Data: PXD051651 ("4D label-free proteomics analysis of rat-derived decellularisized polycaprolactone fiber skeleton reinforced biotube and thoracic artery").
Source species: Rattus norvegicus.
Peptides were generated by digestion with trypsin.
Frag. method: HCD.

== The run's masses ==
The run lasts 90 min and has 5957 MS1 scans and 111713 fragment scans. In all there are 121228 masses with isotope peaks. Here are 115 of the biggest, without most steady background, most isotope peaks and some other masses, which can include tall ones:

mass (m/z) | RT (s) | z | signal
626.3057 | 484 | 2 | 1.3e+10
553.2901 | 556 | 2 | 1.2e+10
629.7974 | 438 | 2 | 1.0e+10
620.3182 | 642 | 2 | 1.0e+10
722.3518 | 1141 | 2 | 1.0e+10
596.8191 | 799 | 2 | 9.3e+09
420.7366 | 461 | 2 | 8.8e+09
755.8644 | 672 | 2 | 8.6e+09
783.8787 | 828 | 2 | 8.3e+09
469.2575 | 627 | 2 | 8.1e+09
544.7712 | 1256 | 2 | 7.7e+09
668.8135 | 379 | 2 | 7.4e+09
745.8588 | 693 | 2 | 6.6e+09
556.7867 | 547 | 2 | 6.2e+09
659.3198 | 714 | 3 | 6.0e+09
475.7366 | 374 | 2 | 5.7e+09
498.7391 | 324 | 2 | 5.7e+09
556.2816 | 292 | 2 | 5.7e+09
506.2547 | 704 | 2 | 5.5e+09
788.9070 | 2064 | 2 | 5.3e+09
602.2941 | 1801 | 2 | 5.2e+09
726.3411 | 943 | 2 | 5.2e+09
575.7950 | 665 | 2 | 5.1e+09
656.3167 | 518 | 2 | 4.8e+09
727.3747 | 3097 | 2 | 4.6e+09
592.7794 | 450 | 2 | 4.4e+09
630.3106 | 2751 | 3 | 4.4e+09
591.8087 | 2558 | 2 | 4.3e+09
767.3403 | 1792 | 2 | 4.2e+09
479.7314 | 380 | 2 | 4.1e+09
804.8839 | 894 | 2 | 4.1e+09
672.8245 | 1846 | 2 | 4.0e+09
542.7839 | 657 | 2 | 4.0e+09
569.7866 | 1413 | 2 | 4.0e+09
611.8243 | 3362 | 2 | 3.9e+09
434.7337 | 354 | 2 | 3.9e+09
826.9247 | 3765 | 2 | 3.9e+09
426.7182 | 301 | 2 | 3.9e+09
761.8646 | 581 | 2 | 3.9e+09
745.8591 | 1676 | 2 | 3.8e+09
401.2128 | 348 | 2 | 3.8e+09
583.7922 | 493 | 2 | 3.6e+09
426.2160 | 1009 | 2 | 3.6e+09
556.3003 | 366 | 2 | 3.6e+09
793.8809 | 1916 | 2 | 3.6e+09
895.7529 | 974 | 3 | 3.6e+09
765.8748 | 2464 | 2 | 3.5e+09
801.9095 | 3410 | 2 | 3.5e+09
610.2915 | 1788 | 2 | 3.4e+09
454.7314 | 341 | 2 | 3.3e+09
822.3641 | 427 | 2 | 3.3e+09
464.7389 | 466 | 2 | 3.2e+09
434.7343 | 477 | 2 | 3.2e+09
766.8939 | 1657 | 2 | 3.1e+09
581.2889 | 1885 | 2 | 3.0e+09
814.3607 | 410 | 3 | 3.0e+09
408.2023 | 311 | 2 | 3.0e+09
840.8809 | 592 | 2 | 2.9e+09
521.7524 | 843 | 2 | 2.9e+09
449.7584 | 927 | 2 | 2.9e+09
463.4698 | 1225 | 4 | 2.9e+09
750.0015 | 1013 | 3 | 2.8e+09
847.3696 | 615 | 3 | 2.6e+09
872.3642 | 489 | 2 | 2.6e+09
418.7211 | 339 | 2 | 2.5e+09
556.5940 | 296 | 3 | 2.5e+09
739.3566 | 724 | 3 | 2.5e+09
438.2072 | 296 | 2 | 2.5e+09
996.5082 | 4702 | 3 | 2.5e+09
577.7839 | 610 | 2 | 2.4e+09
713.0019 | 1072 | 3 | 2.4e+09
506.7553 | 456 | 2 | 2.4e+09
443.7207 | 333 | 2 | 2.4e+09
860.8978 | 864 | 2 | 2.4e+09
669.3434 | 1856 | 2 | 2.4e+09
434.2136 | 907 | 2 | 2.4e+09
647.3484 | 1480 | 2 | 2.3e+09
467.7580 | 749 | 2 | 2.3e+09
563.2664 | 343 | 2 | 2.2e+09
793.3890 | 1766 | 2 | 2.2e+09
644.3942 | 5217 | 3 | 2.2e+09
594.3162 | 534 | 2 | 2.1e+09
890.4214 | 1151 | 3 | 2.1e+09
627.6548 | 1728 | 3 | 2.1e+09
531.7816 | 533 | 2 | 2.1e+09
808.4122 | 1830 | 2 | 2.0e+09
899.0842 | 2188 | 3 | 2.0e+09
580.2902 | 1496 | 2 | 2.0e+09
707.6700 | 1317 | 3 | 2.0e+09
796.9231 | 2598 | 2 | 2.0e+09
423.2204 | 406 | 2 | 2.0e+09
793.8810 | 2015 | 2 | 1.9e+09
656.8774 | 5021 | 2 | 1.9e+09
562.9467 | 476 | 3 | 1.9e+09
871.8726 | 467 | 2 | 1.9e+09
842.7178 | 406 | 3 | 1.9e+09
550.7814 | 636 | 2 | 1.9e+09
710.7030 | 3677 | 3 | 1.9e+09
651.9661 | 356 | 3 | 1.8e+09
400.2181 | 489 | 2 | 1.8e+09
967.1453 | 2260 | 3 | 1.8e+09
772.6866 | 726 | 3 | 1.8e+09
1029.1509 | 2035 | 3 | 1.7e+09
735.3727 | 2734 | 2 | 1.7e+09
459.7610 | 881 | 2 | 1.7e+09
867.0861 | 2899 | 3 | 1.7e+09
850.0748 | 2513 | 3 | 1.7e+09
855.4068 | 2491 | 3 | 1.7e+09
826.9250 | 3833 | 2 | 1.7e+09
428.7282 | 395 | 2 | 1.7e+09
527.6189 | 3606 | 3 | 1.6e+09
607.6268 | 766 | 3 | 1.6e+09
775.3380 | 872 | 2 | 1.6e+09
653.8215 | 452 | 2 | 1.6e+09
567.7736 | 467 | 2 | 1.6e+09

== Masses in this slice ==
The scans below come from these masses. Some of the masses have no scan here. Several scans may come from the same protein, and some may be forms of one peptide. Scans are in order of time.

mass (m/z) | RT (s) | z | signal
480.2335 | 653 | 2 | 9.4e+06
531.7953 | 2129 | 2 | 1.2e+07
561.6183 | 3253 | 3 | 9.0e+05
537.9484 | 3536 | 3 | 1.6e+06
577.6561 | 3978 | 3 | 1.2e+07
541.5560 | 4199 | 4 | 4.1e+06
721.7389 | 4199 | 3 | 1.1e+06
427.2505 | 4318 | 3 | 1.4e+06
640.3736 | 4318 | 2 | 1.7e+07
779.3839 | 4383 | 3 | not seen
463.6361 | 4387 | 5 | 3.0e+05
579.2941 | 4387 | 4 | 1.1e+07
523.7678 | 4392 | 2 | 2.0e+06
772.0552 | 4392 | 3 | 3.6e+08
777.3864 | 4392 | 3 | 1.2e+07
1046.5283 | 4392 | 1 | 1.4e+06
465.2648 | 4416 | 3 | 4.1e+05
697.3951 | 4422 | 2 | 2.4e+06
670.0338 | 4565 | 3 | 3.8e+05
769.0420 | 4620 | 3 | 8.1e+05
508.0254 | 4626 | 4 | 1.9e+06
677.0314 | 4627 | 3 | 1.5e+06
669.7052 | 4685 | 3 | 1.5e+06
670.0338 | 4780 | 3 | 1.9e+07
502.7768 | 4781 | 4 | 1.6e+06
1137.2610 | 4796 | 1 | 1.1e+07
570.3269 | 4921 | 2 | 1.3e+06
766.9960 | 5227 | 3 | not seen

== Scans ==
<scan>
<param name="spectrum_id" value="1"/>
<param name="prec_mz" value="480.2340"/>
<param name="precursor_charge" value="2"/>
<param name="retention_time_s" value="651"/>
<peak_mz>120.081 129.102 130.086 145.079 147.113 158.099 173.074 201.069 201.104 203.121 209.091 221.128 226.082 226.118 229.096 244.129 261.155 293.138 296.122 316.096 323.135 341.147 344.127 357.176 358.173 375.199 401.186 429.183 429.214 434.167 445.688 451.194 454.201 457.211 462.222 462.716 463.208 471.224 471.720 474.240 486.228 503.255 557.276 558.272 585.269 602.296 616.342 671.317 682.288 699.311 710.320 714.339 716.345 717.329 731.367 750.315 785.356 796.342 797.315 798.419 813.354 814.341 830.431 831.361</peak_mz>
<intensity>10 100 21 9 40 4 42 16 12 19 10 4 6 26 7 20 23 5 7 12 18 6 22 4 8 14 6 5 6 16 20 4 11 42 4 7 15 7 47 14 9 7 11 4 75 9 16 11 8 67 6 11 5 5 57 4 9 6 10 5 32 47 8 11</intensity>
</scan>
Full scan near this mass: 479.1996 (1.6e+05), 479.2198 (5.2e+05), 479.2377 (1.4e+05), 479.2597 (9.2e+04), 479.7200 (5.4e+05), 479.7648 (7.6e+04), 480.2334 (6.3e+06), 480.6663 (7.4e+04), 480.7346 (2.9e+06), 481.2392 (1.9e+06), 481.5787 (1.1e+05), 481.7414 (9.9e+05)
ID: no reliable match

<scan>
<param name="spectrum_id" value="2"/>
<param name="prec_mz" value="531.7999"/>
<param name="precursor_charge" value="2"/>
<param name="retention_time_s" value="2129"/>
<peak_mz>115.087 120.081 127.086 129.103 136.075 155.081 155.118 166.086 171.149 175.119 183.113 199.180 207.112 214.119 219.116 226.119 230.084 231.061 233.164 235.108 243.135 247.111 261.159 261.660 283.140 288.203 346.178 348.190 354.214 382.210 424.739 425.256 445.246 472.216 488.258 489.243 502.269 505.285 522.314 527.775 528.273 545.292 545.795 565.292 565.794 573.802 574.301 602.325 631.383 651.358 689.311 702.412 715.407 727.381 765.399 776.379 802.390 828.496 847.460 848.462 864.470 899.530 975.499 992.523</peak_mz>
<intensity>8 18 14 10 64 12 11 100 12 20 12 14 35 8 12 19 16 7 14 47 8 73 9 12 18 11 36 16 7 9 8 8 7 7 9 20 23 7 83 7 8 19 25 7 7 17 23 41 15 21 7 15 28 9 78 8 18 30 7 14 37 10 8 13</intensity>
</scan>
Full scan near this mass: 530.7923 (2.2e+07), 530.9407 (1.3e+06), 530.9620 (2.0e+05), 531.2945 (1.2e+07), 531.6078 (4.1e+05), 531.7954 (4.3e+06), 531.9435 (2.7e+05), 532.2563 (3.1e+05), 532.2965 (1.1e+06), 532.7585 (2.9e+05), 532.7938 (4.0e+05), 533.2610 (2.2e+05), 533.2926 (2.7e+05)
ID: YALILNNNK
Chance of being right: 0.99
Peak annotations: 261.159: y2 | 489.243: y4 | 602.325: y5 | 715.407: y6 | 828.496: y7 | 899.530: y8 | 235.108: b2 | 348.190: b3 | 129.103: y1-H2O | 472.216: y4-NH3 | 207.112: a2 | 136.075: imm Y

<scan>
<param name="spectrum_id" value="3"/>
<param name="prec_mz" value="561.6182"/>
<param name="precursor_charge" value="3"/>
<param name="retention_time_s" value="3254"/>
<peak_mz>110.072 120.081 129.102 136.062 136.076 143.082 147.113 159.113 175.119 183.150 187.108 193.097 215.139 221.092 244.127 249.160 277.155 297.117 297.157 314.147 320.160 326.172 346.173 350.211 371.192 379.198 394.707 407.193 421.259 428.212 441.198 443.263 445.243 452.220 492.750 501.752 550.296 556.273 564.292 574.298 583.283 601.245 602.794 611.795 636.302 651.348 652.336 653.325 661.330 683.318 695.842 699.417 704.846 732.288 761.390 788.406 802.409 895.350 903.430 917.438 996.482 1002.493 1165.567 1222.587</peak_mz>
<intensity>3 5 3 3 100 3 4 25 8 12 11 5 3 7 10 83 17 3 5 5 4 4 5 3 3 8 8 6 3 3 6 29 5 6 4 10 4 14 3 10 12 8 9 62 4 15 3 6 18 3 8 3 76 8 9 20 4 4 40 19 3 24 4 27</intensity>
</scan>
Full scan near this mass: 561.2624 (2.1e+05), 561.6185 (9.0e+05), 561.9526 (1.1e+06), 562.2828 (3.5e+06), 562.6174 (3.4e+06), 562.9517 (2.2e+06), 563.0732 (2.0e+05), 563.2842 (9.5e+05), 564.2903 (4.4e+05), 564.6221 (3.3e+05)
ID: LEQGQPIDDLMPAQK
Chance of being right: 0.99
Peak annotations: 147.113: y1 | 443.263: y4 | 574.298: y5 | 802.409: y7 | 917.438: y8 | 564.292: y10++ | 371.192: b3 | 428.212: b4 | 556.273: b5 | 653.325: b6 | 129.102: y1-H2O | 636.302: b6-NH3 | 1222.587: b11-H2O | 215.139: a2
Further peaks fit a co-eluting peptide: YISVGYVDHTEFVR, charge 3, m/z 562.28; its peaks: 175.119: y1 | 277.155: b2 | 421.259: y3 | 550.296: y4 | 651.348: y5 | 788.406: y6 | 903.430: y7 | 1002.493: y8 | 1165.567: y9

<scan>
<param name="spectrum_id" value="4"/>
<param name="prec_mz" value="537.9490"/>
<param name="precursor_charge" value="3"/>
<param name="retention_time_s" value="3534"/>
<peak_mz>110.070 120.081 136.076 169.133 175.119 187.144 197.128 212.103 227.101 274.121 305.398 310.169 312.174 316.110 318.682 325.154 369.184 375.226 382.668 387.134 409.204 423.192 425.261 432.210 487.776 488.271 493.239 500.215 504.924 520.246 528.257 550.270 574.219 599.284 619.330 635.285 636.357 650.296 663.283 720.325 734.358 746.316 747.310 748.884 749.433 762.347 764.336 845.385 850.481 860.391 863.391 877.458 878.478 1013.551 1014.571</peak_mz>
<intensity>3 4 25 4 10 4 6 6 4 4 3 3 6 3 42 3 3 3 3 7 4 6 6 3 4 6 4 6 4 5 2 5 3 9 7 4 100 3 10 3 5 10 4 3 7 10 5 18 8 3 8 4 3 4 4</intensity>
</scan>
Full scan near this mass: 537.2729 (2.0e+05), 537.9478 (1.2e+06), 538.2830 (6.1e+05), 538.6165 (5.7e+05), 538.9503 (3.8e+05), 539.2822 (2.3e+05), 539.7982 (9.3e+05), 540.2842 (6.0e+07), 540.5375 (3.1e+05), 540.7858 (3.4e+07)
ID: VPEC[+57.0215]LYTLPNLHR
Chance of being right: 0.99
Peak annotations: 175.119: y1 | 312.174: y2 | 425.261: y3 | 636.357: y5 | 318.682: y5++ | 749.433: y6 | 375.226: y6++ | 850.481: y7 | 1013.551: y8 | 504.924: y12+++ | 197.128: b2 | 599.284: b5 | 762.347: b6 | 863.391: b7 | 619.330: y5-NH3 | 310.169: y5-NH3++ | 845.385: b7-H2O | 169.133: a2 | 734.358: a6 | 212.103: internal PN | 227.101: internal PE | 274.121: internal C[+57.0215]L | 387.134: internal PEC[+57.0215] | 500.215: internal PEC[+57.0215]L | 663.283: internal PEC[+57.0215]LY | 110.070: imm H | 136.076: imm Y

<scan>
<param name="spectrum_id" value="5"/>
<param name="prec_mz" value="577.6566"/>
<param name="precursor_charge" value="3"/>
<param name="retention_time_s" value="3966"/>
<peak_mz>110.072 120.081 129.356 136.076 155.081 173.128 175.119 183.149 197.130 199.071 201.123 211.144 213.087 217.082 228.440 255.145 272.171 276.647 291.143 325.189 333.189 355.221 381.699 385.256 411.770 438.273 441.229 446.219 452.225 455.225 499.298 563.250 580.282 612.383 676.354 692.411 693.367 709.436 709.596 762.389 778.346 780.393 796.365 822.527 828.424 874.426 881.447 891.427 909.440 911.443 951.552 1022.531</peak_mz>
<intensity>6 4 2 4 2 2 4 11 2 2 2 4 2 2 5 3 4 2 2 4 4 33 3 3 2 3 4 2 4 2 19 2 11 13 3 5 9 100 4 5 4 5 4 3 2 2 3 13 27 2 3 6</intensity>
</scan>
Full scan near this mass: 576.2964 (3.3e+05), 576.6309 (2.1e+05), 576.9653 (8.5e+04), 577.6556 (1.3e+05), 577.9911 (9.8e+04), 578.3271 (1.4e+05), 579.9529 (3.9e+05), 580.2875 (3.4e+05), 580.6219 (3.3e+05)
ID: LSHNQLSEIPLNLPR
Chance of being right: 0.99
Peak annotations: 175.119: y1 | 272.171: y2 | 385.256: y3 | 499.298: y4 | 612.383: y5 | 709.436: y6 | 355.221: y6++ | 822.527: y7 | 951.552: y8 | 201.123: b2 | 452.225: b4 | 580.282: b5 | 693.367: b6 | 780.393: b7 | 909.440: b8 | 455.225: b8++ | 1022.531: b9 | 255.145: y2-NH3 | 692.411: y6-NH3 | 762.389: b7-H2O | 381.699: b7-H2O++ | 891.427: b8-H2O | 446.219: b8-H2O++ | 173.128: a2 | 881.447: a8 | 183.149: internal IP-CO | 199.071: internal SE-H2O | 211.144: internal IP | 217.082: internal SE | 325.189: internal PLN | 438.273: internal IPLN | 110.072: imm H

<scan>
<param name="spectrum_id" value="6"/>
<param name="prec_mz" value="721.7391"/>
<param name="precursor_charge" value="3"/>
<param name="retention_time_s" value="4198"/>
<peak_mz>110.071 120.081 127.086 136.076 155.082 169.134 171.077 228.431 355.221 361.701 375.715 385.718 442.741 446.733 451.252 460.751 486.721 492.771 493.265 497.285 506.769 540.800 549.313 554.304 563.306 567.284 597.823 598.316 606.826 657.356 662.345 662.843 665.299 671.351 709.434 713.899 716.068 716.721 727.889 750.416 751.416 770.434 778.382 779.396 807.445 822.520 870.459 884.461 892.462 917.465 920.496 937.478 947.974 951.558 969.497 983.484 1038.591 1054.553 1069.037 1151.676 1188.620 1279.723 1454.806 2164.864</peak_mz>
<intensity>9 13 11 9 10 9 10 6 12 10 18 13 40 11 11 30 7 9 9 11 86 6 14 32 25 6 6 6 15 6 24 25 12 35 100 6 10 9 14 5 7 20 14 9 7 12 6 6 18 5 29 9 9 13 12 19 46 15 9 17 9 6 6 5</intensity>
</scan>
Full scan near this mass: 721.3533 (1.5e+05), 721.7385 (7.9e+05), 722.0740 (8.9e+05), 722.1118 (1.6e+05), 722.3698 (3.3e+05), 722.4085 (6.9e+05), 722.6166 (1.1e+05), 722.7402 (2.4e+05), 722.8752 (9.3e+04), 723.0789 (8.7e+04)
Against scan 5, the neutral mass is about 432.25 Da heavier. The peaks in common include that scan's y6, y6++, y7 and y8. Moved by the same mass, divided by the ion's charge: that scan's b4 to 884.461 (b7 here), b8++ to 671.351 (b11++ here).
ID: RLYLSHNQLSEIPLNLPR
Chance of being right: 0.90
Peak annotations: 709.434: y6 | 355.221: y6++ | 822.520: y7 | 951.558: y8 | 1038.591: y9 | 1151.676: y10 | 1279.723: y11 | 770.434: b6 | 385.718: b6++ | 884.461: b7 | 442.741: b7++ | 506.769: b8++ | 563.306: b9++ | 606.826: b10++ | 671.351: b11++ | 727.889: b12++ | 127.086: b2-NH3++ | 554.304: b9-H2O++ | 597.823: b10-H2O++ | 598.316: b10-NH3++ | 662.345: b11-H2O++ | 716.068: precursor-NH3+++ | 110.071: imm H | 136.076: imm Y | 662.843: b11-H2O++ isotope

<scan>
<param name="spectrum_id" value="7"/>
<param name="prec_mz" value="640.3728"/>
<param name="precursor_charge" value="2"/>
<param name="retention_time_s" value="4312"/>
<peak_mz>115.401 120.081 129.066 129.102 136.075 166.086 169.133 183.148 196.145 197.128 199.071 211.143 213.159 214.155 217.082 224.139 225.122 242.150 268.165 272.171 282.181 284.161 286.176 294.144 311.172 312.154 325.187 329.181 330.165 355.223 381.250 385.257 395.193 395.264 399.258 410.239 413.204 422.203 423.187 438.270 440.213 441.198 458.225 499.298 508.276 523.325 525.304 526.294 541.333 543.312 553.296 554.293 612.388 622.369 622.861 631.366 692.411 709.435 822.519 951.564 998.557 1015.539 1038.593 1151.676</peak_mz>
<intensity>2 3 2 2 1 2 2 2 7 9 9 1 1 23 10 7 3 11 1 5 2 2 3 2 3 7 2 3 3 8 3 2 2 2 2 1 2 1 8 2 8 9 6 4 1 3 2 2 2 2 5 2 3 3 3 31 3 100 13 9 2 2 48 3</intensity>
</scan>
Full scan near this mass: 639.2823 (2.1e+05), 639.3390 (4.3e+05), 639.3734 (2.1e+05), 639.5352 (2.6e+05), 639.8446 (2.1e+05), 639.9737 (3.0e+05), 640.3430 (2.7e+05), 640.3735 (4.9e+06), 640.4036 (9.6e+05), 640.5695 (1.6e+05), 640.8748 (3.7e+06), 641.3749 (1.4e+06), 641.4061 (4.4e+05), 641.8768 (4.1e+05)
Compared with scan 5, this peptide measures about 451.22 Da lighter. Recurring here: scan 5's y2, y3, y4, y5, y6, y6++, y7 and y8. Shifted by that mass: that scan's b6 to 242.150 (b2 here), b7 to 329.181 (b3 here), b8 to 458.225 (b4 here).
ID: QLSEIPLNLPR
Chance of being right: 0.99
Peak annotations: 272.171: y2 | 385.257: y3 | 499.298: y4 | 612.388: y5 | 709.435: y6 | 355.223: y6++ | 822.519: y7 | 951.564: y8 | 1038.593: y9 | 1151.676: y10 | 242.150: b2 | 329.181: b3 | 458.225: b4 | 692.411: y6-NH3 | 224.139: b2-H2O | 225.122: b2-NH3 | 311.172: b3-H2O | 312.154: b3-NH3 | 440.213: b4-H2O | 441.198: b4-NH3 | 553.296: b5-H2O | 214.155: a2 | 631.366: precursor-H2O++ | 183.148: internal IP-CO | 199.071: internal SE-H2O | 211.143: internal IP | 217.082: internal SE | 325.187: internal PLN | 330.165: internal LSE | 438.270: internal IPLN

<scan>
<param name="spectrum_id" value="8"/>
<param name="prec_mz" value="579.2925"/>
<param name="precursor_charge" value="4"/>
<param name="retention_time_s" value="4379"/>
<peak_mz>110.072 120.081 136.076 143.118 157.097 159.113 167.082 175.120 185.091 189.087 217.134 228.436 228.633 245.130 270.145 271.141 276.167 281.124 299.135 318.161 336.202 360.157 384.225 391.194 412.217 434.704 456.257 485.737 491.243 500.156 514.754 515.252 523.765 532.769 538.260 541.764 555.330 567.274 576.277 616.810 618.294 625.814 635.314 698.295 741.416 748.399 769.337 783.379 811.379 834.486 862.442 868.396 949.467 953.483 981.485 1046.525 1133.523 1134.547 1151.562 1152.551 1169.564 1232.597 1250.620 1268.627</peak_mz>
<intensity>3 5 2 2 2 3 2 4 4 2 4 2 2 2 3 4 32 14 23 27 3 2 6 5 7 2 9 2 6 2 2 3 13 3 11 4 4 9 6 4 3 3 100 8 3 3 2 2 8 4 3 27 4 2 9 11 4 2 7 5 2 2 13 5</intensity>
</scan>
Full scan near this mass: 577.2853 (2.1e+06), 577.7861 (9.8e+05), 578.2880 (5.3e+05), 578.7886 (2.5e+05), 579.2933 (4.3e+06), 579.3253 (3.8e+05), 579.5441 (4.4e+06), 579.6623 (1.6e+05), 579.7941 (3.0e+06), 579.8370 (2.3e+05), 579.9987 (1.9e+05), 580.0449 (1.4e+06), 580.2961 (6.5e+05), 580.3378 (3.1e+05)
ID: VVHC[+57.0215]SDLGLTSVPSNIPFDTR
Chance of being right: 0.99
Peak annotations: 175.120: y1 | 276.167: y2 | 391.194: y3 | 538.260: y4 | 635.314: y5 | 318.161: y5++ | 748.399: y6 | 862.442: y7 | 949.467: y8 | 1046.525: y9 | 523.765: y9++ | 616.810: y11++ | 336.202: b3 | 698.295: b6 | 811.379: b7 | 868.396: b8 | 434.704: b8++ | 981.485: b9 | 491.243: b9++ | 541.764: b10++ | 1169.564: b11 | 1268.627: b12 | 618.294: y5-NH3 | 514.754: y9-H2O++ | 515.252: y9-NH3++ | 532.769: b10-H2O++ | 1151.562: b11-H2O | 576.277: b11-H2O++ | 1250.620: b12-H2O | 625.814: b12-H2O++ | 953.483: b18-H2O++ | 783.379: a7 | 157.097: internal PS-CO | 167.082: internal PS-H2O | 185.091: internal PS | 189.087: internal TS | 217.134: internal PF-CO | 245.130: internal PF | 281.124: internal PSN-H2O | 299.135: internal PSN | 360.157: internal PFD | 412.217: internal PSNI | 500.156: internal HC[+57.0215]SD | 110.072: imm H | 120.081: imm F

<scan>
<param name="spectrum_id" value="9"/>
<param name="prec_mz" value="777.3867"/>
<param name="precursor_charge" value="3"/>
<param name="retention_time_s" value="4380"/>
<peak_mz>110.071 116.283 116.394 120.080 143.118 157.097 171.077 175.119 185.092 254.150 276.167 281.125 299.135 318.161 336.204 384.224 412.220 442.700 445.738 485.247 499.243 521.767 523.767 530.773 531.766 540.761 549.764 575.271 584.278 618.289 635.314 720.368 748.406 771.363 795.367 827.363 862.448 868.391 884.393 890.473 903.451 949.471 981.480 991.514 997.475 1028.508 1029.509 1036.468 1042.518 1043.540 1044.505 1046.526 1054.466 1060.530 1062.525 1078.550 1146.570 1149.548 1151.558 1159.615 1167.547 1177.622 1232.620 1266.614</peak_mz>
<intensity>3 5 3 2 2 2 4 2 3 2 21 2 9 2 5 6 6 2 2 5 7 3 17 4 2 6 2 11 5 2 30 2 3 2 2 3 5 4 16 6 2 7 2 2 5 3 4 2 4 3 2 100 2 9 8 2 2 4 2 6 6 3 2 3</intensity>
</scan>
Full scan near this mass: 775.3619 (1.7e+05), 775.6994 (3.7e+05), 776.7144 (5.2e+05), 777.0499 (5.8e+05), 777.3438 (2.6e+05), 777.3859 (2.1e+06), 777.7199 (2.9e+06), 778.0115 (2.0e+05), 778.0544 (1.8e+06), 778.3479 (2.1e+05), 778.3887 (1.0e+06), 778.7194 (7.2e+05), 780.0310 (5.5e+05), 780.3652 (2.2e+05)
ID: VVH[+15.9949]C[+57.0215]SDLGLTSVPSNIPFDTR
Chance of being right: 0.35
Peak annotations: 175.119: y1 | 276.167: y2 | 635.314: y5 | 318.161: y5++ | 748.406: y6 | 862.448: y7 | 949.471: y8 | 1046.526: y9 | 523.767: y9++ | 1232.620: y11 | 827.363: b7 | 884.393: b8 | 442.700: b8++ | 997.475: b9 | 499.243: b9++ | 549.764: b10++ | 618.289: y5-NH3 | 1028.508: y9-H2O | 1029.509: y9-NH3 | 540.761: b10-H2O++ | 1167.547: b11-H2O | 584.278: b11-H2O++ | 1266.614: b12-H2O | 157.097: internal PS-CO | 185.092: internal PS | 281.125: internal PSN-H2O | 299.135: internal PSN | 412.220: internal PSNI | 110.071: imm H | 120.080: imm F

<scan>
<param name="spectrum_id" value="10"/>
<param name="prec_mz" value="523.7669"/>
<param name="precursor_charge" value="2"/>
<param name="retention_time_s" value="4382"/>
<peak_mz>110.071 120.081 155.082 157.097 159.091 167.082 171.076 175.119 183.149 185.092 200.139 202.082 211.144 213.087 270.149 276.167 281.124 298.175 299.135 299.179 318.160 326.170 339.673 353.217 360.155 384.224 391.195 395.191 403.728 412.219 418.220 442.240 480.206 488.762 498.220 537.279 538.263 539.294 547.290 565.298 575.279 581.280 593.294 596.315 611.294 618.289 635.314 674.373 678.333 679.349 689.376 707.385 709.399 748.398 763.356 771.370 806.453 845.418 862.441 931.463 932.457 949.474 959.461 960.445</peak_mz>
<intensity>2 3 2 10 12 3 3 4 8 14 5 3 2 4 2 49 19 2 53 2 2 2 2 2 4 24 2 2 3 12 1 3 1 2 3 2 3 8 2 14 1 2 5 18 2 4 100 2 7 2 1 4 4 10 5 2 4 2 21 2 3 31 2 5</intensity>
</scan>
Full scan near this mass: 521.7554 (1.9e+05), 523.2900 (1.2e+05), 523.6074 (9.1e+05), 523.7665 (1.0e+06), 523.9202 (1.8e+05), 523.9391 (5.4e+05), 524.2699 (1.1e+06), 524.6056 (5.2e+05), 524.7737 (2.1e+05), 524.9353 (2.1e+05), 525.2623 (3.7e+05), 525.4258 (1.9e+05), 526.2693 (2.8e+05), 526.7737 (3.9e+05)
Against scan 8, the neutral mass is about 1267.62 Da lighter. Recurring here: scan 8's y2, y3, y4, y5, y5++, y6, y7 and y8.
ID: PSNIPFDTR
Chance of being right: 0.99
Peak annotations: 175.119: y1 | 276.167: y2 | 391.195: y3 | 538.263: y4 | 635.314: y5 | 318.160: y5++ | 748.398: y6 | 862.441: y7 | 949.474: y8 | 185.092: b2 | 299.135: b3 | 412.219: b4 | 771.370: b7 | 618.289: y5-NH3 | 845.418: y7-NH3 | 931.463: y8-H2O | 167.082: b2-H2O | 281.124: b3-H2O | 395.191: b4-NH3 | 157.097: a2 | 384.224: a4 | 183.149: internal IP-CO | 202.082: internal SN | 211.144: internal IP | 360.155: internal PFD | 120.081: imm F

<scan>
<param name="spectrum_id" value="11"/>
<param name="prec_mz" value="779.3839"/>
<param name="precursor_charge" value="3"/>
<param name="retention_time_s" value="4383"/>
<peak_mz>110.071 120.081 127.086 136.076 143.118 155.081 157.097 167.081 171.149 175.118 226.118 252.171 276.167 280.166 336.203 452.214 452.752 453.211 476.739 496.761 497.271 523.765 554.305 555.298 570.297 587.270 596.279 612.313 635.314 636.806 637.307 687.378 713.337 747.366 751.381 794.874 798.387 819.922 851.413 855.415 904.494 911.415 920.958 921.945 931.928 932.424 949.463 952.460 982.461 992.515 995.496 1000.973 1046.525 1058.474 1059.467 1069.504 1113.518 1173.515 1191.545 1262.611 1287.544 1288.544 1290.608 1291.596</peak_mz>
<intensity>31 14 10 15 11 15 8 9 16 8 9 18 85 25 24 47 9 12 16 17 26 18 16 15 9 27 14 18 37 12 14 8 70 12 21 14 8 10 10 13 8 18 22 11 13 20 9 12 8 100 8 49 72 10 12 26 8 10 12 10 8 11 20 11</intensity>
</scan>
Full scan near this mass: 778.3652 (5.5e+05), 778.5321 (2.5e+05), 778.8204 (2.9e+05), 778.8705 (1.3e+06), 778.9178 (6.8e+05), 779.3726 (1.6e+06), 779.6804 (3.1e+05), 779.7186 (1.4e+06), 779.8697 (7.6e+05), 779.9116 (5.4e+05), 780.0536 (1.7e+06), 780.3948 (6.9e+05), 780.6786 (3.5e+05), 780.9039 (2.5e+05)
Compared with scan 8, this peptide measures about 21.99 Da heavier. Shared peaks include that scan's b3, y1, y2, y5, y8, y9 and y9++. Moved by the same mass: scan 8's b11 to 1191.545, b12 to 1290.608.
ID: VVHC[+57.0215]SDLGLTSVPSNIPFDTR and a sodium ion in place of a proton (+21.982 Da), position not fixed by the fragments
Chance of being right: 0.90
Peak annotations: 175.118: y1 | 276.167: y2 | 635.314: y5 | 949.463: y8 | 1046.525: y9 | 523.765: y9++ | 920.958: y17++ | 1000.973: y18++ | 1069.504: y19++ | 713.337: y19+++ | 336.203: b3 | 1191.545: b11 | 596.279: b11++ | 1290.608: b12 | 794.874: b15++ | 851.413: b16++ | 587.270: b11-H2O++ | 636.806: b12-H2O++ | 171.149: a2 | 1262.611: a12 | 110.071: imm H | 120.081: imm F | 637.307: b12-H2O++ isotope

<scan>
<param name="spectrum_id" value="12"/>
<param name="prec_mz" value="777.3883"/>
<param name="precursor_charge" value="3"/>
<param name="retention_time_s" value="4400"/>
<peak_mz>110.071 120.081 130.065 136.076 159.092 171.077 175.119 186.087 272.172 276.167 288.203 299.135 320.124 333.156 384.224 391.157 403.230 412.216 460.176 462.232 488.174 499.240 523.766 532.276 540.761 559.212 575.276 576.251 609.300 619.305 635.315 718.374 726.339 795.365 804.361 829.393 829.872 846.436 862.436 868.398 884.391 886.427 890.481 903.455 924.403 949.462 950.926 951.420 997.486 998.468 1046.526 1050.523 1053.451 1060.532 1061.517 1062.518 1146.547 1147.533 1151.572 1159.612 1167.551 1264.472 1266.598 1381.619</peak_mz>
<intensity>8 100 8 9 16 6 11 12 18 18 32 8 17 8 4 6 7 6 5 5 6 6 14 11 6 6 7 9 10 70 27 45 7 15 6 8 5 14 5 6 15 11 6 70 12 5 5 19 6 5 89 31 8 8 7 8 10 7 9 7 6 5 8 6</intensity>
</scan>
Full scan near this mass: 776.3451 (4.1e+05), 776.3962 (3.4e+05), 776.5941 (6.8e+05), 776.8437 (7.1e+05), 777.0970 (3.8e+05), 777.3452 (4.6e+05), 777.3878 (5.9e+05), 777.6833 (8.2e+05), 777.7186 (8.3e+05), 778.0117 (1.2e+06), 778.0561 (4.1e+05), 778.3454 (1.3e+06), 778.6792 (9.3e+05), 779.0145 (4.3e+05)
ID: VVH[+15.9949]C[+57.0215]SDLGLTSVPSNIPFDTR
Chance of being right: 0.35
Peak annotations: 175.119: y1 | 276.167: y2 | 635.315: y5 | 862.436: y7 | 1046.526: y9 | 523.766: y9++ | 884.391: b8 | 997.486: b9 | 499.240: b9++ | 540.761: b10-H2O++ | 1167.551: b11-H2O | 299.135: internal PSN | 412.216: internal PSNI | 110.071: imm H | 120.081: imm F

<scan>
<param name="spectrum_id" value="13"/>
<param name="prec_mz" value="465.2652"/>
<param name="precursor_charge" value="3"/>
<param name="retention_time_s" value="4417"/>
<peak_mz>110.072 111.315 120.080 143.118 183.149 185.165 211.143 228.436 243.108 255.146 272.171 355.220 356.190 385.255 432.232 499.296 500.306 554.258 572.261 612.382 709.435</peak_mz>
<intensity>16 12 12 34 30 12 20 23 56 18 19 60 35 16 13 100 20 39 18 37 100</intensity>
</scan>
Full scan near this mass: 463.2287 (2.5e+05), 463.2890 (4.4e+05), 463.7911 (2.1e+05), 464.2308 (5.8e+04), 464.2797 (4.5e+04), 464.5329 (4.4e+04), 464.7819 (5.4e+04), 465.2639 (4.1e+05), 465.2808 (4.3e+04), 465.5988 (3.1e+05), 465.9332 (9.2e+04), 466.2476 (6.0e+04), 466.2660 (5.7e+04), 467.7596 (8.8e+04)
Compared with scan 7, this peptide measures about 114.04 Da heavier. Recurring here: that scan's y2, y3, y4, y5, y6 and y6++. Moved by the same mass: scan 7's b2 to 356.190 (b3 here), b4 to 572.261 (b5 here).
ID: NQLSEIPLNLPR
Chance of being right: 0.99
Peak annotations: 272.171: y2 | 385.255: y3 | 499.296: y4 | 612.382: y5 | 709.435: y6 | 355.220: y6++ | 243.108: b2 | 356.190: b3 | 572.261: b5 | 255.146: y2-NH3 | 554.258: b5-H2O | 183.149: internal IP-CO | 211.143: internal IP

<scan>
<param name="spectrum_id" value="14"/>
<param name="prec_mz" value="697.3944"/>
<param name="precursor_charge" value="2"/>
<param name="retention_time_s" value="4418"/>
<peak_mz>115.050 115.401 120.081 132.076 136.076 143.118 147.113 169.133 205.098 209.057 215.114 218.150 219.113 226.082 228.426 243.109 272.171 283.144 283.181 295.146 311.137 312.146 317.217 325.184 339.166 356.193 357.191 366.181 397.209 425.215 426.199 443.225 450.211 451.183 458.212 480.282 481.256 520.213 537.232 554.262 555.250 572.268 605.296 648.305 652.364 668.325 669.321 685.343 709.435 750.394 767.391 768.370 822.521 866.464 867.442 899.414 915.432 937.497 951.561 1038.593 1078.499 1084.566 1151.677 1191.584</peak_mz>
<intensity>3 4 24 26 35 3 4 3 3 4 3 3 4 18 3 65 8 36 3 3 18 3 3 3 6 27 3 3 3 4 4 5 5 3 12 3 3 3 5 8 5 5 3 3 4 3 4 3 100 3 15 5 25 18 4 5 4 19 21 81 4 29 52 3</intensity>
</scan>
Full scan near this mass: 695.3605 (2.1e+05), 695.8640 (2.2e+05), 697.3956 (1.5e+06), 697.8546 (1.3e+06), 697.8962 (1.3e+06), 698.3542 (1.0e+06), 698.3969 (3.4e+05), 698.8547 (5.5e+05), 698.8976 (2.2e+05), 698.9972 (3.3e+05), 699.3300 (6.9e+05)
The same neutral mass as scan 13, at another charge and at about the same time. Shared peaks include that scan's b2, b3, b5, y2 and y6.
ID: NQLSEIPLNLPR
Chance of being right: 0.99
Peak annotations: 272.171: y2 | 709.435: y6 | 822.521: y7 | 951.561: y8 | 1038.593: y9 | 1151.677: y10 | 243.109: b2 | 356.193: b3 | 443.225: b4 | 572.268: b5 | 226.082: b2-NH3 | 339.166: b3-NH3 | 425.215: b4-H2O | 426.199: b4-NH3 | 554.262: b5-H2O | 668.325: b6-NH3 | 215.114: a2 | 325.184: internal PLN

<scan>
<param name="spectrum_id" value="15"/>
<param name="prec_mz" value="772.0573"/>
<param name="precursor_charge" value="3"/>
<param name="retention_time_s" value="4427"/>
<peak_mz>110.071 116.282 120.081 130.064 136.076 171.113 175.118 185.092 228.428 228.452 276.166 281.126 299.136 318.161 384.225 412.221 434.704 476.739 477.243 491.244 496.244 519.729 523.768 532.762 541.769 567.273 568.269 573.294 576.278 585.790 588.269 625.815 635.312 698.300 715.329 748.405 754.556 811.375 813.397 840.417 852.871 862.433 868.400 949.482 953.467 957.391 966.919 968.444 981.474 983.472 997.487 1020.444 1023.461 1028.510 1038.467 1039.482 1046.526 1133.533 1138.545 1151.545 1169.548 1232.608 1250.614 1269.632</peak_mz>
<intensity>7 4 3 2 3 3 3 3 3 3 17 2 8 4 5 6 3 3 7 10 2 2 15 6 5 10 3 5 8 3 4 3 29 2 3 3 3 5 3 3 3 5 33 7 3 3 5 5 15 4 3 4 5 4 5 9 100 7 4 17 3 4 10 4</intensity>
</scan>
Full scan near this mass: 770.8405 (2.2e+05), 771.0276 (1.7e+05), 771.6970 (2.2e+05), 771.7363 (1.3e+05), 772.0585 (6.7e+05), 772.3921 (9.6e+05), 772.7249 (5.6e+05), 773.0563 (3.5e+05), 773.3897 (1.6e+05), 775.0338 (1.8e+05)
The same neutral mass as scan 8, at another charge. Shared peaks include that scan's y2, y5, y5++, y6, y7, y8, y9 and y9++.
ID: VVHC[+57.0215]SDLGLTSVPSNIPFDTR
Chance of being right: 0.99
Peak annotations: 175.118: y1 | 276.166: y2 | 635.312: y5 | 318.161: y5++ | 748.405: y6 | 862.433: y7 | 949.482: y8 | 1046.526: y9 | 523.768: y9++ | 573.294: y10++ | 1232.608: y11 | 698.300: b6 | 811.375: b7 | 868.400: b8 | 434.704: b8++ | 981.474: b9 | 491.244: b9++ | 541.769: b10++ | 1169.548: b11 | 840.417: b16++ | 1028.510: y9-H2O | 532.762: b10-H2O++ | 1151.545: b11-H2O | 576.278: b11-H2O++ | 1250.614: b12-H2O | 625.815: b12-H2O++ | 953.467: b18-H2O++ | 171.113: internal LG | 185.092: internal PS | 281.126: internal PSN-H2O | 299.136: internal PSN | 412.221: internal PSNI | 110.071: imm H | 120.081: imm F

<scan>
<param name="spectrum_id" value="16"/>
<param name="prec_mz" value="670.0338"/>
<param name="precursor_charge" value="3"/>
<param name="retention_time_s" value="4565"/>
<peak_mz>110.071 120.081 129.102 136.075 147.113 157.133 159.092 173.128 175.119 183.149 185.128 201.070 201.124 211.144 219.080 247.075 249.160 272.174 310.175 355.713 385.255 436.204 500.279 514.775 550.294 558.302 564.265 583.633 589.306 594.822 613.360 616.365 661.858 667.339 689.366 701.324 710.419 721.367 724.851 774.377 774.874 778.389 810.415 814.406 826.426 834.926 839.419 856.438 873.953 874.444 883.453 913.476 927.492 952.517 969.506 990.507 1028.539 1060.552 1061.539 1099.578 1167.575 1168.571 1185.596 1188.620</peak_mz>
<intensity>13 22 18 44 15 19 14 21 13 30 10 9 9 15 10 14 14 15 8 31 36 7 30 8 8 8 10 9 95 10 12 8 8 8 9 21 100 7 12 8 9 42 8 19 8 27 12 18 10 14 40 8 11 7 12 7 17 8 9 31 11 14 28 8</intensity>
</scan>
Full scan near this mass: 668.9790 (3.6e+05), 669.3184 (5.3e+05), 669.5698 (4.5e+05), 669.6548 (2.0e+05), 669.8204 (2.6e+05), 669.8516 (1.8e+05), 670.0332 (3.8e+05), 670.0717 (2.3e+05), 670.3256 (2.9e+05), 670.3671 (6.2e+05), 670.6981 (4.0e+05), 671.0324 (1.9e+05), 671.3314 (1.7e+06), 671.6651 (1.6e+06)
Compared with scan 5, the neutral mass is about 277.13 Da heavier. The peaks in common include scan 5's y1, y2 and y3.
ID: LYLSHNQLSEIPLN[+0.9840]LPR
Chance of being right: 0.99
Peak annotations: 175.119: y1 | 272.174: y2 | 385.255: y3 | 500.279: y4 | 613.360: y5 | 710.419: y6 | 355.713: y6++ | 856.438: b7 | 969.506: b8 | 1185.596: b10 | 839.419: b7-NH3 | 1167.575: b10-H2O | 1168.571: b10-NH3 | 689.366: b12-H2O++ | 249.160: a2 | 110.071: imm H | 136.075: imm Y

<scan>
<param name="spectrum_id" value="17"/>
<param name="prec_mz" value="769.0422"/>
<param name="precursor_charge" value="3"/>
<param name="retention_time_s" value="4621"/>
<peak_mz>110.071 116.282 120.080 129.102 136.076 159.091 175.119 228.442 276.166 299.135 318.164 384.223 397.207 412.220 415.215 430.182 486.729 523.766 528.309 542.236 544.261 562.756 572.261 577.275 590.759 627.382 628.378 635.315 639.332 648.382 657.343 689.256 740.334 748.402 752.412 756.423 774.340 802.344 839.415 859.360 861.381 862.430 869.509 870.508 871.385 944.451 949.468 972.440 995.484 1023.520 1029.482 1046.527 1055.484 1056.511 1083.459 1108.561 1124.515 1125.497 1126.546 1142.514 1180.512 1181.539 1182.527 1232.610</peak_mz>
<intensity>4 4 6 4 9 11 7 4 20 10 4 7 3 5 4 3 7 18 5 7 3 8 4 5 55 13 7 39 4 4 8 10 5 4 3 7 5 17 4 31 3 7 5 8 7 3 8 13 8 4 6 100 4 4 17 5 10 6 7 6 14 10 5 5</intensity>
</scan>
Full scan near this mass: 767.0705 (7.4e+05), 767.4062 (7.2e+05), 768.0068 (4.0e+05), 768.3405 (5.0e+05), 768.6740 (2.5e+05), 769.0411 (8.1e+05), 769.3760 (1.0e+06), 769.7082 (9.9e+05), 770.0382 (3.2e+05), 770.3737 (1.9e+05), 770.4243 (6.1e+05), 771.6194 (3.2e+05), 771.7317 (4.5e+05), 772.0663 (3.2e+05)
Relative to scan 8, this peptide measures about 9.04 Da lighter. The peaks in common include that scan's y2, y5, y5++, y6, y7, y8, y9 and y9++. Shifted by that mass, divided by the ion's charge: scan 8's b6 to 689.256, b7 to 802.344, b8 to 859.360, b8++ to 430.182, b9 to 972.440.
ID: VVHC[+47.9847]SDLGLTSVPSNIPFDTR
Chance of being right: 0.80
Peak annotations: 175.119: y1 | 276.166: y2 | 635.315: y5 | 318.164: y5++ | 748.402: y6 | 862.430: y7 | 949.468: y8 | 1046.527: y9 | 523.766: y9++ | 1232.610: y11 | 689.256: b6 | 802.344: b7 | 859.360: b8 | 430.182: b8++ | 972.440: b9 | 486.729: b9++ | 1029.482: y9-NH3 | 1055.484: b10-H2O | 1142.514: b11-H2O | 774.340: a7 | 944.451: a9 | 299.135: internal PSN | 412.220: internal PSNI | 110.071: imm H | 120.080: imm F

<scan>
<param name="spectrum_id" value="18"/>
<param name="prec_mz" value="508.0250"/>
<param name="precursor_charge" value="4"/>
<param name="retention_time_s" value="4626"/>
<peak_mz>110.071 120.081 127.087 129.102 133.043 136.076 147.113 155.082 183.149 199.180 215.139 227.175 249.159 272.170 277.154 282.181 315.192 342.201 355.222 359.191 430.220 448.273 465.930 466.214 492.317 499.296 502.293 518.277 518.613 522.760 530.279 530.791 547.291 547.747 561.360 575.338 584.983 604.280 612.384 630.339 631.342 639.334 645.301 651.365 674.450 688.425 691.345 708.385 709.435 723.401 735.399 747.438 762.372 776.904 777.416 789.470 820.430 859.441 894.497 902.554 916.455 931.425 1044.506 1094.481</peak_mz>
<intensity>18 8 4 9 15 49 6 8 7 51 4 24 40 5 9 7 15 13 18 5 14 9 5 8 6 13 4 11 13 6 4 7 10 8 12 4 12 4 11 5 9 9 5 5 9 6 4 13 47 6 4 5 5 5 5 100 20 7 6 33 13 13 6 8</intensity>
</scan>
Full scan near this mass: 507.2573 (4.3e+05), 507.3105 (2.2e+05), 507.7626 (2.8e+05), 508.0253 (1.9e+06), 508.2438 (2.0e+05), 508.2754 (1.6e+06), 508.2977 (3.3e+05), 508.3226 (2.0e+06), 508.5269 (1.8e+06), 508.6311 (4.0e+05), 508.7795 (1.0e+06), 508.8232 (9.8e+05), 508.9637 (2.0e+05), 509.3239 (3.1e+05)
Relative to scan 6, this peptide measures about 134.12 Da lighter. Shared peaks include scan 6's y6 and y6++. Moved by the same mass, divided by the ion's charge: scan 6's b11++ to 604.280 (b10++ here).
ID: LYLSHNQLSEIPLNLPR with a sodium ion in place of a proton (+21.982 Da); the site is not settled
Chance of being right: 0.90
Peak annotations: 272.170: y2 | 499.296: y4 | 612.384: y5 | 709.435: y6 | 355.222: y6++ | 530.791: y9++ | 651.365: y11++ | 708.385: y12++ | 776.904: y13++ | 518.277: y13+++ | 820.430: y14++ | 547.291: y14+++ | 584.983: y15+++ | 639.334: y16+++ | 277.154: b2 | 604.280: b10++ | 249.159: a2 | 110.071: imm H | 136.076: imm Y | 518.613: y13+++ isotope

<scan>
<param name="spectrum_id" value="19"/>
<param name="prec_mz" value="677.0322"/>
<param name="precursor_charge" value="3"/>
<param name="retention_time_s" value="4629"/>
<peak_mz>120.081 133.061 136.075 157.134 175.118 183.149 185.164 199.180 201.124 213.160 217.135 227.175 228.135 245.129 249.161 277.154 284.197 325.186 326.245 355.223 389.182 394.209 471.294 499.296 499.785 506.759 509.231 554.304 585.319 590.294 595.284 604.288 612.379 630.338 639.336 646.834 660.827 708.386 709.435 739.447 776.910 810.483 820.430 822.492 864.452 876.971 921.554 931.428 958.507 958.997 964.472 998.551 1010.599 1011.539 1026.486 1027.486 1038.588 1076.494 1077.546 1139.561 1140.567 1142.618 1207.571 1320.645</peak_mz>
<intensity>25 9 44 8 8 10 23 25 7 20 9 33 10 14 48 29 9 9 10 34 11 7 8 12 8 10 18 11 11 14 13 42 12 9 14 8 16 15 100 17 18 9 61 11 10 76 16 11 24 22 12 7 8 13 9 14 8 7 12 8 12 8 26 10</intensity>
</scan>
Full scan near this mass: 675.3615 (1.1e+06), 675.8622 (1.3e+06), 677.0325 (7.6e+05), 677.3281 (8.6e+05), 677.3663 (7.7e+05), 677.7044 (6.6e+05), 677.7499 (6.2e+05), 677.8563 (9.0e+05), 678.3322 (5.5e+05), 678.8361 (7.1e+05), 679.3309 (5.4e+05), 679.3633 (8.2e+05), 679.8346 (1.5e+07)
Same neutral mass as scan 18, at another charge and at about the same time. Shared peaks include that scan's y4, y5, y6, y6++, y12++, y13++, y14++ and y16+++.
ID: LYLSHNQLSEIPLNLPR with a sodium ion in place of a proton (+21.982 Da) (unlocalised)
Chance of being right: 0.90
Peak annotations: 175.118: y1 | 499.296: y4 | 612.379: y5 | 709.435: y6 | 355.223: y6++ | 708.386: y12++ | 776.910: y13++ | 820.430: y14++ | 876.971: y15++ | 958.507: y16++ | 639.336: y16+++ | 277.154: b2 | 1207.571: b10 | 604.288: b10++ | 1320.645: b11 | 660.827: b11++ | 595.284: b10-H2O++ | 249.161: a2 | 201.124: internal LS | 228.135: internal LN | 325.186: internal PLN | 136.075: imm Y

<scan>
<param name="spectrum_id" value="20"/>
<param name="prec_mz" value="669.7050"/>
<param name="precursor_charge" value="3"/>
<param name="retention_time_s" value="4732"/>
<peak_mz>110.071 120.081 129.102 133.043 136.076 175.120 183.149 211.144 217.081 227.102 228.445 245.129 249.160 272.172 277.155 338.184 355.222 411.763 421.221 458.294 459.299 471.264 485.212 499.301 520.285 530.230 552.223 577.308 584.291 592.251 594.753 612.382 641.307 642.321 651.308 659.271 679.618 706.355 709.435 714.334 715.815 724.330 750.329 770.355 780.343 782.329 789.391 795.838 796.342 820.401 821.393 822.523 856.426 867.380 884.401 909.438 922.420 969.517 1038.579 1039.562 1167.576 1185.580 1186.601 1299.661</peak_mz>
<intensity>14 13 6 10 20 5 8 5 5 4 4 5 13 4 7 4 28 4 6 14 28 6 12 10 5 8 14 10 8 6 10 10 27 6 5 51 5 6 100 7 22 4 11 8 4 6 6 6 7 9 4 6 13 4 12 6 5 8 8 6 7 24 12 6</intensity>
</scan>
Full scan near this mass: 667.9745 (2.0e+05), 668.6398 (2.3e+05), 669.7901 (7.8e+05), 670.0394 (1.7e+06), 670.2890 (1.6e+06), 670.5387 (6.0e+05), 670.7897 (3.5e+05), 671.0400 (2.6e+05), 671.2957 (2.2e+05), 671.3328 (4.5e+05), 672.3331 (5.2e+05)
Against scan 16, the neutral mass is about 0.99 Da lighter. Recurring here: scan 16's b7, b8, b10, y1 and y2. Moved by the same mass, divided by the ion's charge: scan 16's y4 to 499.301, y5 to 612.382, y6 to 709.435, y6++ to 355.222.
ID: LYLSHNQLSEIPLNLPR
Chance of being right: 0.99
Peak annotations: 175.120: y1 | 272.172: y2 | 499.301: y4 | 612.382: y5 | 709.435: y6 | 355.222: y6++ | 822.523: y7 | 411.763: y7++ | 277.155: b2 | 856.426: b7 | 969.517: b8 | 1185.580: b10 | 1167.576: b10-H2O | 584.291: b10-H2O++ | 249.160: a2 | 183.149: internal IP-CO | 211.144: internal IP | 217.081: internal SE | 338.184: internal LSH | 110.071: imm H | 136.076: imm Y

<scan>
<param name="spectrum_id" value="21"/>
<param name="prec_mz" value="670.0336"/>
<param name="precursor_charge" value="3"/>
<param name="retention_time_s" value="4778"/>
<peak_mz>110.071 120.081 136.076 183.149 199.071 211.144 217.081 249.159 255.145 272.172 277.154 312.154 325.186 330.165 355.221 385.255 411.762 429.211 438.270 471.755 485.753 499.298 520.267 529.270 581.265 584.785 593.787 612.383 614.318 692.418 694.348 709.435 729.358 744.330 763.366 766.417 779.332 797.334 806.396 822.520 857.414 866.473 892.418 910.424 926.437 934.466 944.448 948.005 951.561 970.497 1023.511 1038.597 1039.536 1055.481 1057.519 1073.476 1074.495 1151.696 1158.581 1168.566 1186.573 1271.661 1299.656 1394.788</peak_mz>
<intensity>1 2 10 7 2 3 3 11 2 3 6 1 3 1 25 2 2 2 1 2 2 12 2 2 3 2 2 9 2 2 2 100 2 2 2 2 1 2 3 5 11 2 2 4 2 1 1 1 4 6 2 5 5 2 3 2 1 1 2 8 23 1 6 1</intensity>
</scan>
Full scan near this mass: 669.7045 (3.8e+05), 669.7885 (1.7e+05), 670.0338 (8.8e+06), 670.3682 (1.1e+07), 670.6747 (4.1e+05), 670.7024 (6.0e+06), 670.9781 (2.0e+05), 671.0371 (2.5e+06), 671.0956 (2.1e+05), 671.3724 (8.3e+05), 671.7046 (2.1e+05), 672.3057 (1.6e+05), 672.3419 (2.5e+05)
Against scan 20, this peptide measures about 0.99 Da heavier. Recurring here: scan 20's b2, y2, y4, y5, y6, y6++, y7 and y7++. Moved by the same mass: scan 20's b7 to 857.414, b8 to 970.497, b10 to 1186.573.
ID: LYLSHN[+0.9840]QLSEIPLNLPR
Chance of being right: 0.98
Peak annotations: 272.172: y2 | 385.255: y3 | 499.298: y4 | 612.383: y5 | 709.435: y6 | 355.221: y6++ | 822.520: y7 | 411.762: y7++ | 951.561: y8 | 1038.597: y9 | 766.417: y13++ | 866.473: y15++ | 948.005: y16++ | 277.154: b2 | 729.358: b6 | 857.414: b7 | 429.211: b7++ | 970.497: b8 | 485.753: b8++ | 529.270: b9++ | 1186.573: b10 | 593.787: b10++ | 1299.656: b11 | 255.145: y2-NH3 | 520.267: b9-H2O++ | 1168.566: b10-H2O | 584.785: b10-H2O++ | 249.159: a2 | 1158.581: a10 | 1271.661: a11 | 183.149: internal IP-CO | 199.071: internal SE-H2O | 211.144: internal IP | 217.081: internal SE | 312.154: internal LSE-H2O | 325.186: internal PLN | 330.165: internal LSE | 438.270: internal IPLN | 110.071: imm H | 136.076: imm Y

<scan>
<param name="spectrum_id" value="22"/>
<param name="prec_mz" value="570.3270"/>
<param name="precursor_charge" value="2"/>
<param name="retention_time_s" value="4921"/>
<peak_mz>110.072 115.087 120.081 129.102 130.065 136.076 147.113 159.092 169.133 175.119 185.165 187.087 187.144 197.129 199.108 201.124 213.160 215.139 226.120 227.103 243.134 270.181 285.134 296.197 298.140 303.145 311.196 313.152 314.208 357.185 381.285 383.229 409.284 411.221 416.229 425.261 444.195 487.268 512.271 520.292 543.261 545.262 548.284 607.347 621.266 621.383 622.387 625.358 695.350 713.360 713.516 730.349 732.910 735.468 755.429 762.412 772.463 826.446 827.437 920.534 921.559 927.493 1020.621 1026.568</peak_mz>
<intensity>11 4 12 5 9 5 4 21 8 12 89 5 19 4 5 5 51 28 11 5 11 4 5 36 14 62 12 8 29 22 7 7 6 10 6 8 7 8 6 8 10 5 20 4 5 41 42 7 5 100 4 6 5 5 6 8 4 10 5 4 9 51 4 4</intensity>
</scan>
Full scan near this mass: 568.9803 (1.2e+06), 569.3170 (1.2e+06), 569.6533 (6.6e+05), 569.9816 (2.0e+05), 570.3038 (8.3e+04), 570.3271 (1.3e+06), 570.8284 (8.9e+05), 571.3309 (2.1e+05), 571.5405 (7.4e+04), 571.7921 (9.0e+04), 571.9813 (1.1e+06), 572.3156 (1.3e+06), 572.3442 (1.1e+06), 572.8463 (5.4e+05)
ID: LVTLPEAIHF
Chance of being right: 0.99
Peak annotations: 303.145: y2 | 416.229: y3 | 487.268: y4 | 713.360: y6 | 357.185: y6++ | 826.446: y7 | 927.493: y8 | 1026.568: y9 | 213.160: b2 | 314.208: b3 | 285.134: y2-H2O | 695.350: y6-H2O | 296.197: b3-H2O | 409.284: b4-H2O | 185.165: a2 | 187.144: internal TL-CO | 197.129: internal TL-H2O | 199.108: internal PE-CO | 201.124: internal VT | 215.139: internal TL | 227.103: internal PE | 298.140: internal PEA | 411.221: internal LPEA | 548.284: internal PEAIH | 110.072: imm H | 120.081: imm F

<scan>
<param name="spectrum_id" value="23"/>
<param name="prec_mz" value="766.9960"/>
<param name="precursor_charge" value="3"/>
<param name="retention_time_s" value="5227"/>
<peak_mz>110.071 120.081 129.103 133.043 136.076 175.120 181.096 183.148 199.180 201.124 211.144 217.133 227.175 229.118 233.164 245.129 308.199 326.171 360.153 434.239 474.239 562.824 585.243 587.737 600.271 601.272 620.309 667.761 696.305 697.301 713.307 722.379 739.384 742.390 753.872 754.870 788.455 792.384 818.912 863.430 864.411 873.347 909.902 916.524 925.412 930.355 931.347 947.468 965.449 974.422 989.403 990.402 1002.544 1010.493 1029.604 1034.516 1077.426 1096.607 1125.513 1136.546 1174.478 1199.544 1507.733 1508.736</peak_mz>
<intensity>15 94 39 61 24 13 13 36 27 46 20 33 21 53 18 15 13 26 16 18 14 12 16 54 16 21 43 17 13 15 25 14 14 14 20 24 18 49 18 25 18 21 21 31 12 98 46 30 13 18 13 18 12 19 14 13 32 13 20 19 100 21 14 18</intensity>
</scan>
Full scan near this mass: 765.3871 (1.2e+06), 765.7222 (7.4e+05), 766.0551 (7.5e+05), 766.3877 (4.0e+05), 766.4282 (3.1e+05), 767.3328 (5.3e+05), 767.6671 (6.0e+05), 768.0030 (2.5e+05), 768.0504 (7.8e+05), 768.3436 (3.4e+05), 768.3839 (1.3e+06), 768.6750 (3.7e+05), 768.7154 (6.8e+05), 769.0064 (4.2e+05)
ID: FPFDLFPTC[+57.0215]PFGC[+57.0215]QC[+57.0215]YSR
Chance of being right: 0.99
Peak annotations: 175.120: y1 | 585.243: y4 | 713.307: y5 | 873.347: y6 | 930.355: y7 | 1077.426: y8 | 1174.478: y9 | 587.737: y9++ | 667.761: y10++ | 245.129: b2 | 620.309: b5 | 1125.513: b9 | 947.468: b8-H2O | 217.133: a2 | 120.081: imm F | 133.043: imm C(cam) | 136.076: imm Y

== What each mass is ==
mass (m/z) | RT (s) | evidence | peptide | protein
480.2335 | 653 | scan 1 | unknown | -
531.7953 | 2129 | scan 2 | YALILNNNK | Aspn
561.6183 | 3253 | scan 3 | LEQGQPIDDLMPAQK | Ckb
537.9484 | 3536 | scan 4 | VPEC[+57.0215]LYTLPNLHR | Flii
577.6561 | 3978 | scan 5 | LSHNQLSEIPLNLPR | Aspn
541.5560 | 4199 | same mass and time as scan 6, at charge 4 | RLYLSHNQLSEIPLNLPR | Aspn
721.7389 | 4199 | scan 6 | RLYLSHNQLSEIPLNLPR | Aspn
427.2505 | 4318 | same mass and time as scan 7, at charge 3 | QLSEIPLNLPR | Aspn
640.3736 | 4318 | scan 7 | QLSEIPLNLPR | Aspn
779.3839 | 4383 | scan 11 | VVHC[+57.0215]SDLGLTSVPSNIPFDTR plus a sodium ion in place of a proton (+21.982 Da), site not determined | Aspn
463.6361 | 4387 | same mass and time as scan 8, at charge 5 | VVHC[+57.0215]SDLGLTSVPSNIPFDTR | Aspn
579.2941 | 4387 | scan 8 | VVHC[+57.0215]SDLGLTSVPSNIPFDTR | Aspn
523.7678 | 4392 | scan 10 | PSNIPFDTR | Aspn
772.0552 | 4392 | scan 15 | VVHC[+57.0215]SDLGLTSVPSNIPFDTR | Aspn
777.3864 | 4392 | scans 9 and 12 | VVH[+15.9949]C[+57.0215]SDLGLTSVPSNIPFDTR (only a guess) | Aspn, if the peptide is right
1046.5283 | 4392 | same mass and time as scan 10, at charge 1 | PSNIPFDTR | Aspn
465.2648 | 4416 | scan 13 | NQLSEIPLNLPR | Aspn
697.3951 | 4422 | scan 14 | NQLSEIPLNLPR | Aspn
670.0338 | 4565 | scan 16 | LYLSHNQLSEIPLN[+0.9840]LPR | Aspn
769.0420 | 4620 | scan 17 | VVHC[+47.9847]SDLGLTSVPSNIPFDTR (uncertain) | Aspn, if the peptide is right
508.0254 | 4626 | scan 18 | LYLSHNQLSEIPLNLPR and a sodium ion in place of a proton (+21.982 Da), position not fixed by the fragments | Aspn
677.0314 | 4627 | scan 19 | LYLSHNQLSEIPLNLPR plus a sodium ion in place of a proton (+21.982 Da), site not determined | Aspn
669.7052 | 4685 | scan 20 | LYLSHNQLSEIPLNLPR | Aspn
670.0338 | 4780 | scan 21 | LYLSHN[+0.9840]QLSEIPLNLPR | Aspn
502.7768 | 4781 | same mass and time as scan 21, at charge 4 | LYLSHN[+0.9840]QLSEIPLNLPR | Aspn
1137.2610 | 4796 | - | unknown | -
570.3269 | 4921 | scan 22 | LVTLPEAIHF | Flii
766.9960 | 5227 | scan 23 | FPFDLFPTC[+57.0215]PFGC[+57.0215]QC[+57.0215]YSR | Aspn

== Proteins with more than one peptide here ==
- Scans 2, 5, 6, 7, 8, 10, 11, 13, 14, 15, 16, 18, 19, 20, 21 and 23: 9 peptides of Asporin (Aspn, A0A1W2Q6A1). These scans cover residues 72-110, 134-142 and 159-176 of its 385 residues. Scans 9, 12 and 17 may belong here too.
- Scans 4 and 22: 2 peptides of Protein flightless-1 homolog (Flii, Q5RKI5). These scans cover residues 238-250 and 352-361 of its 1270 residues.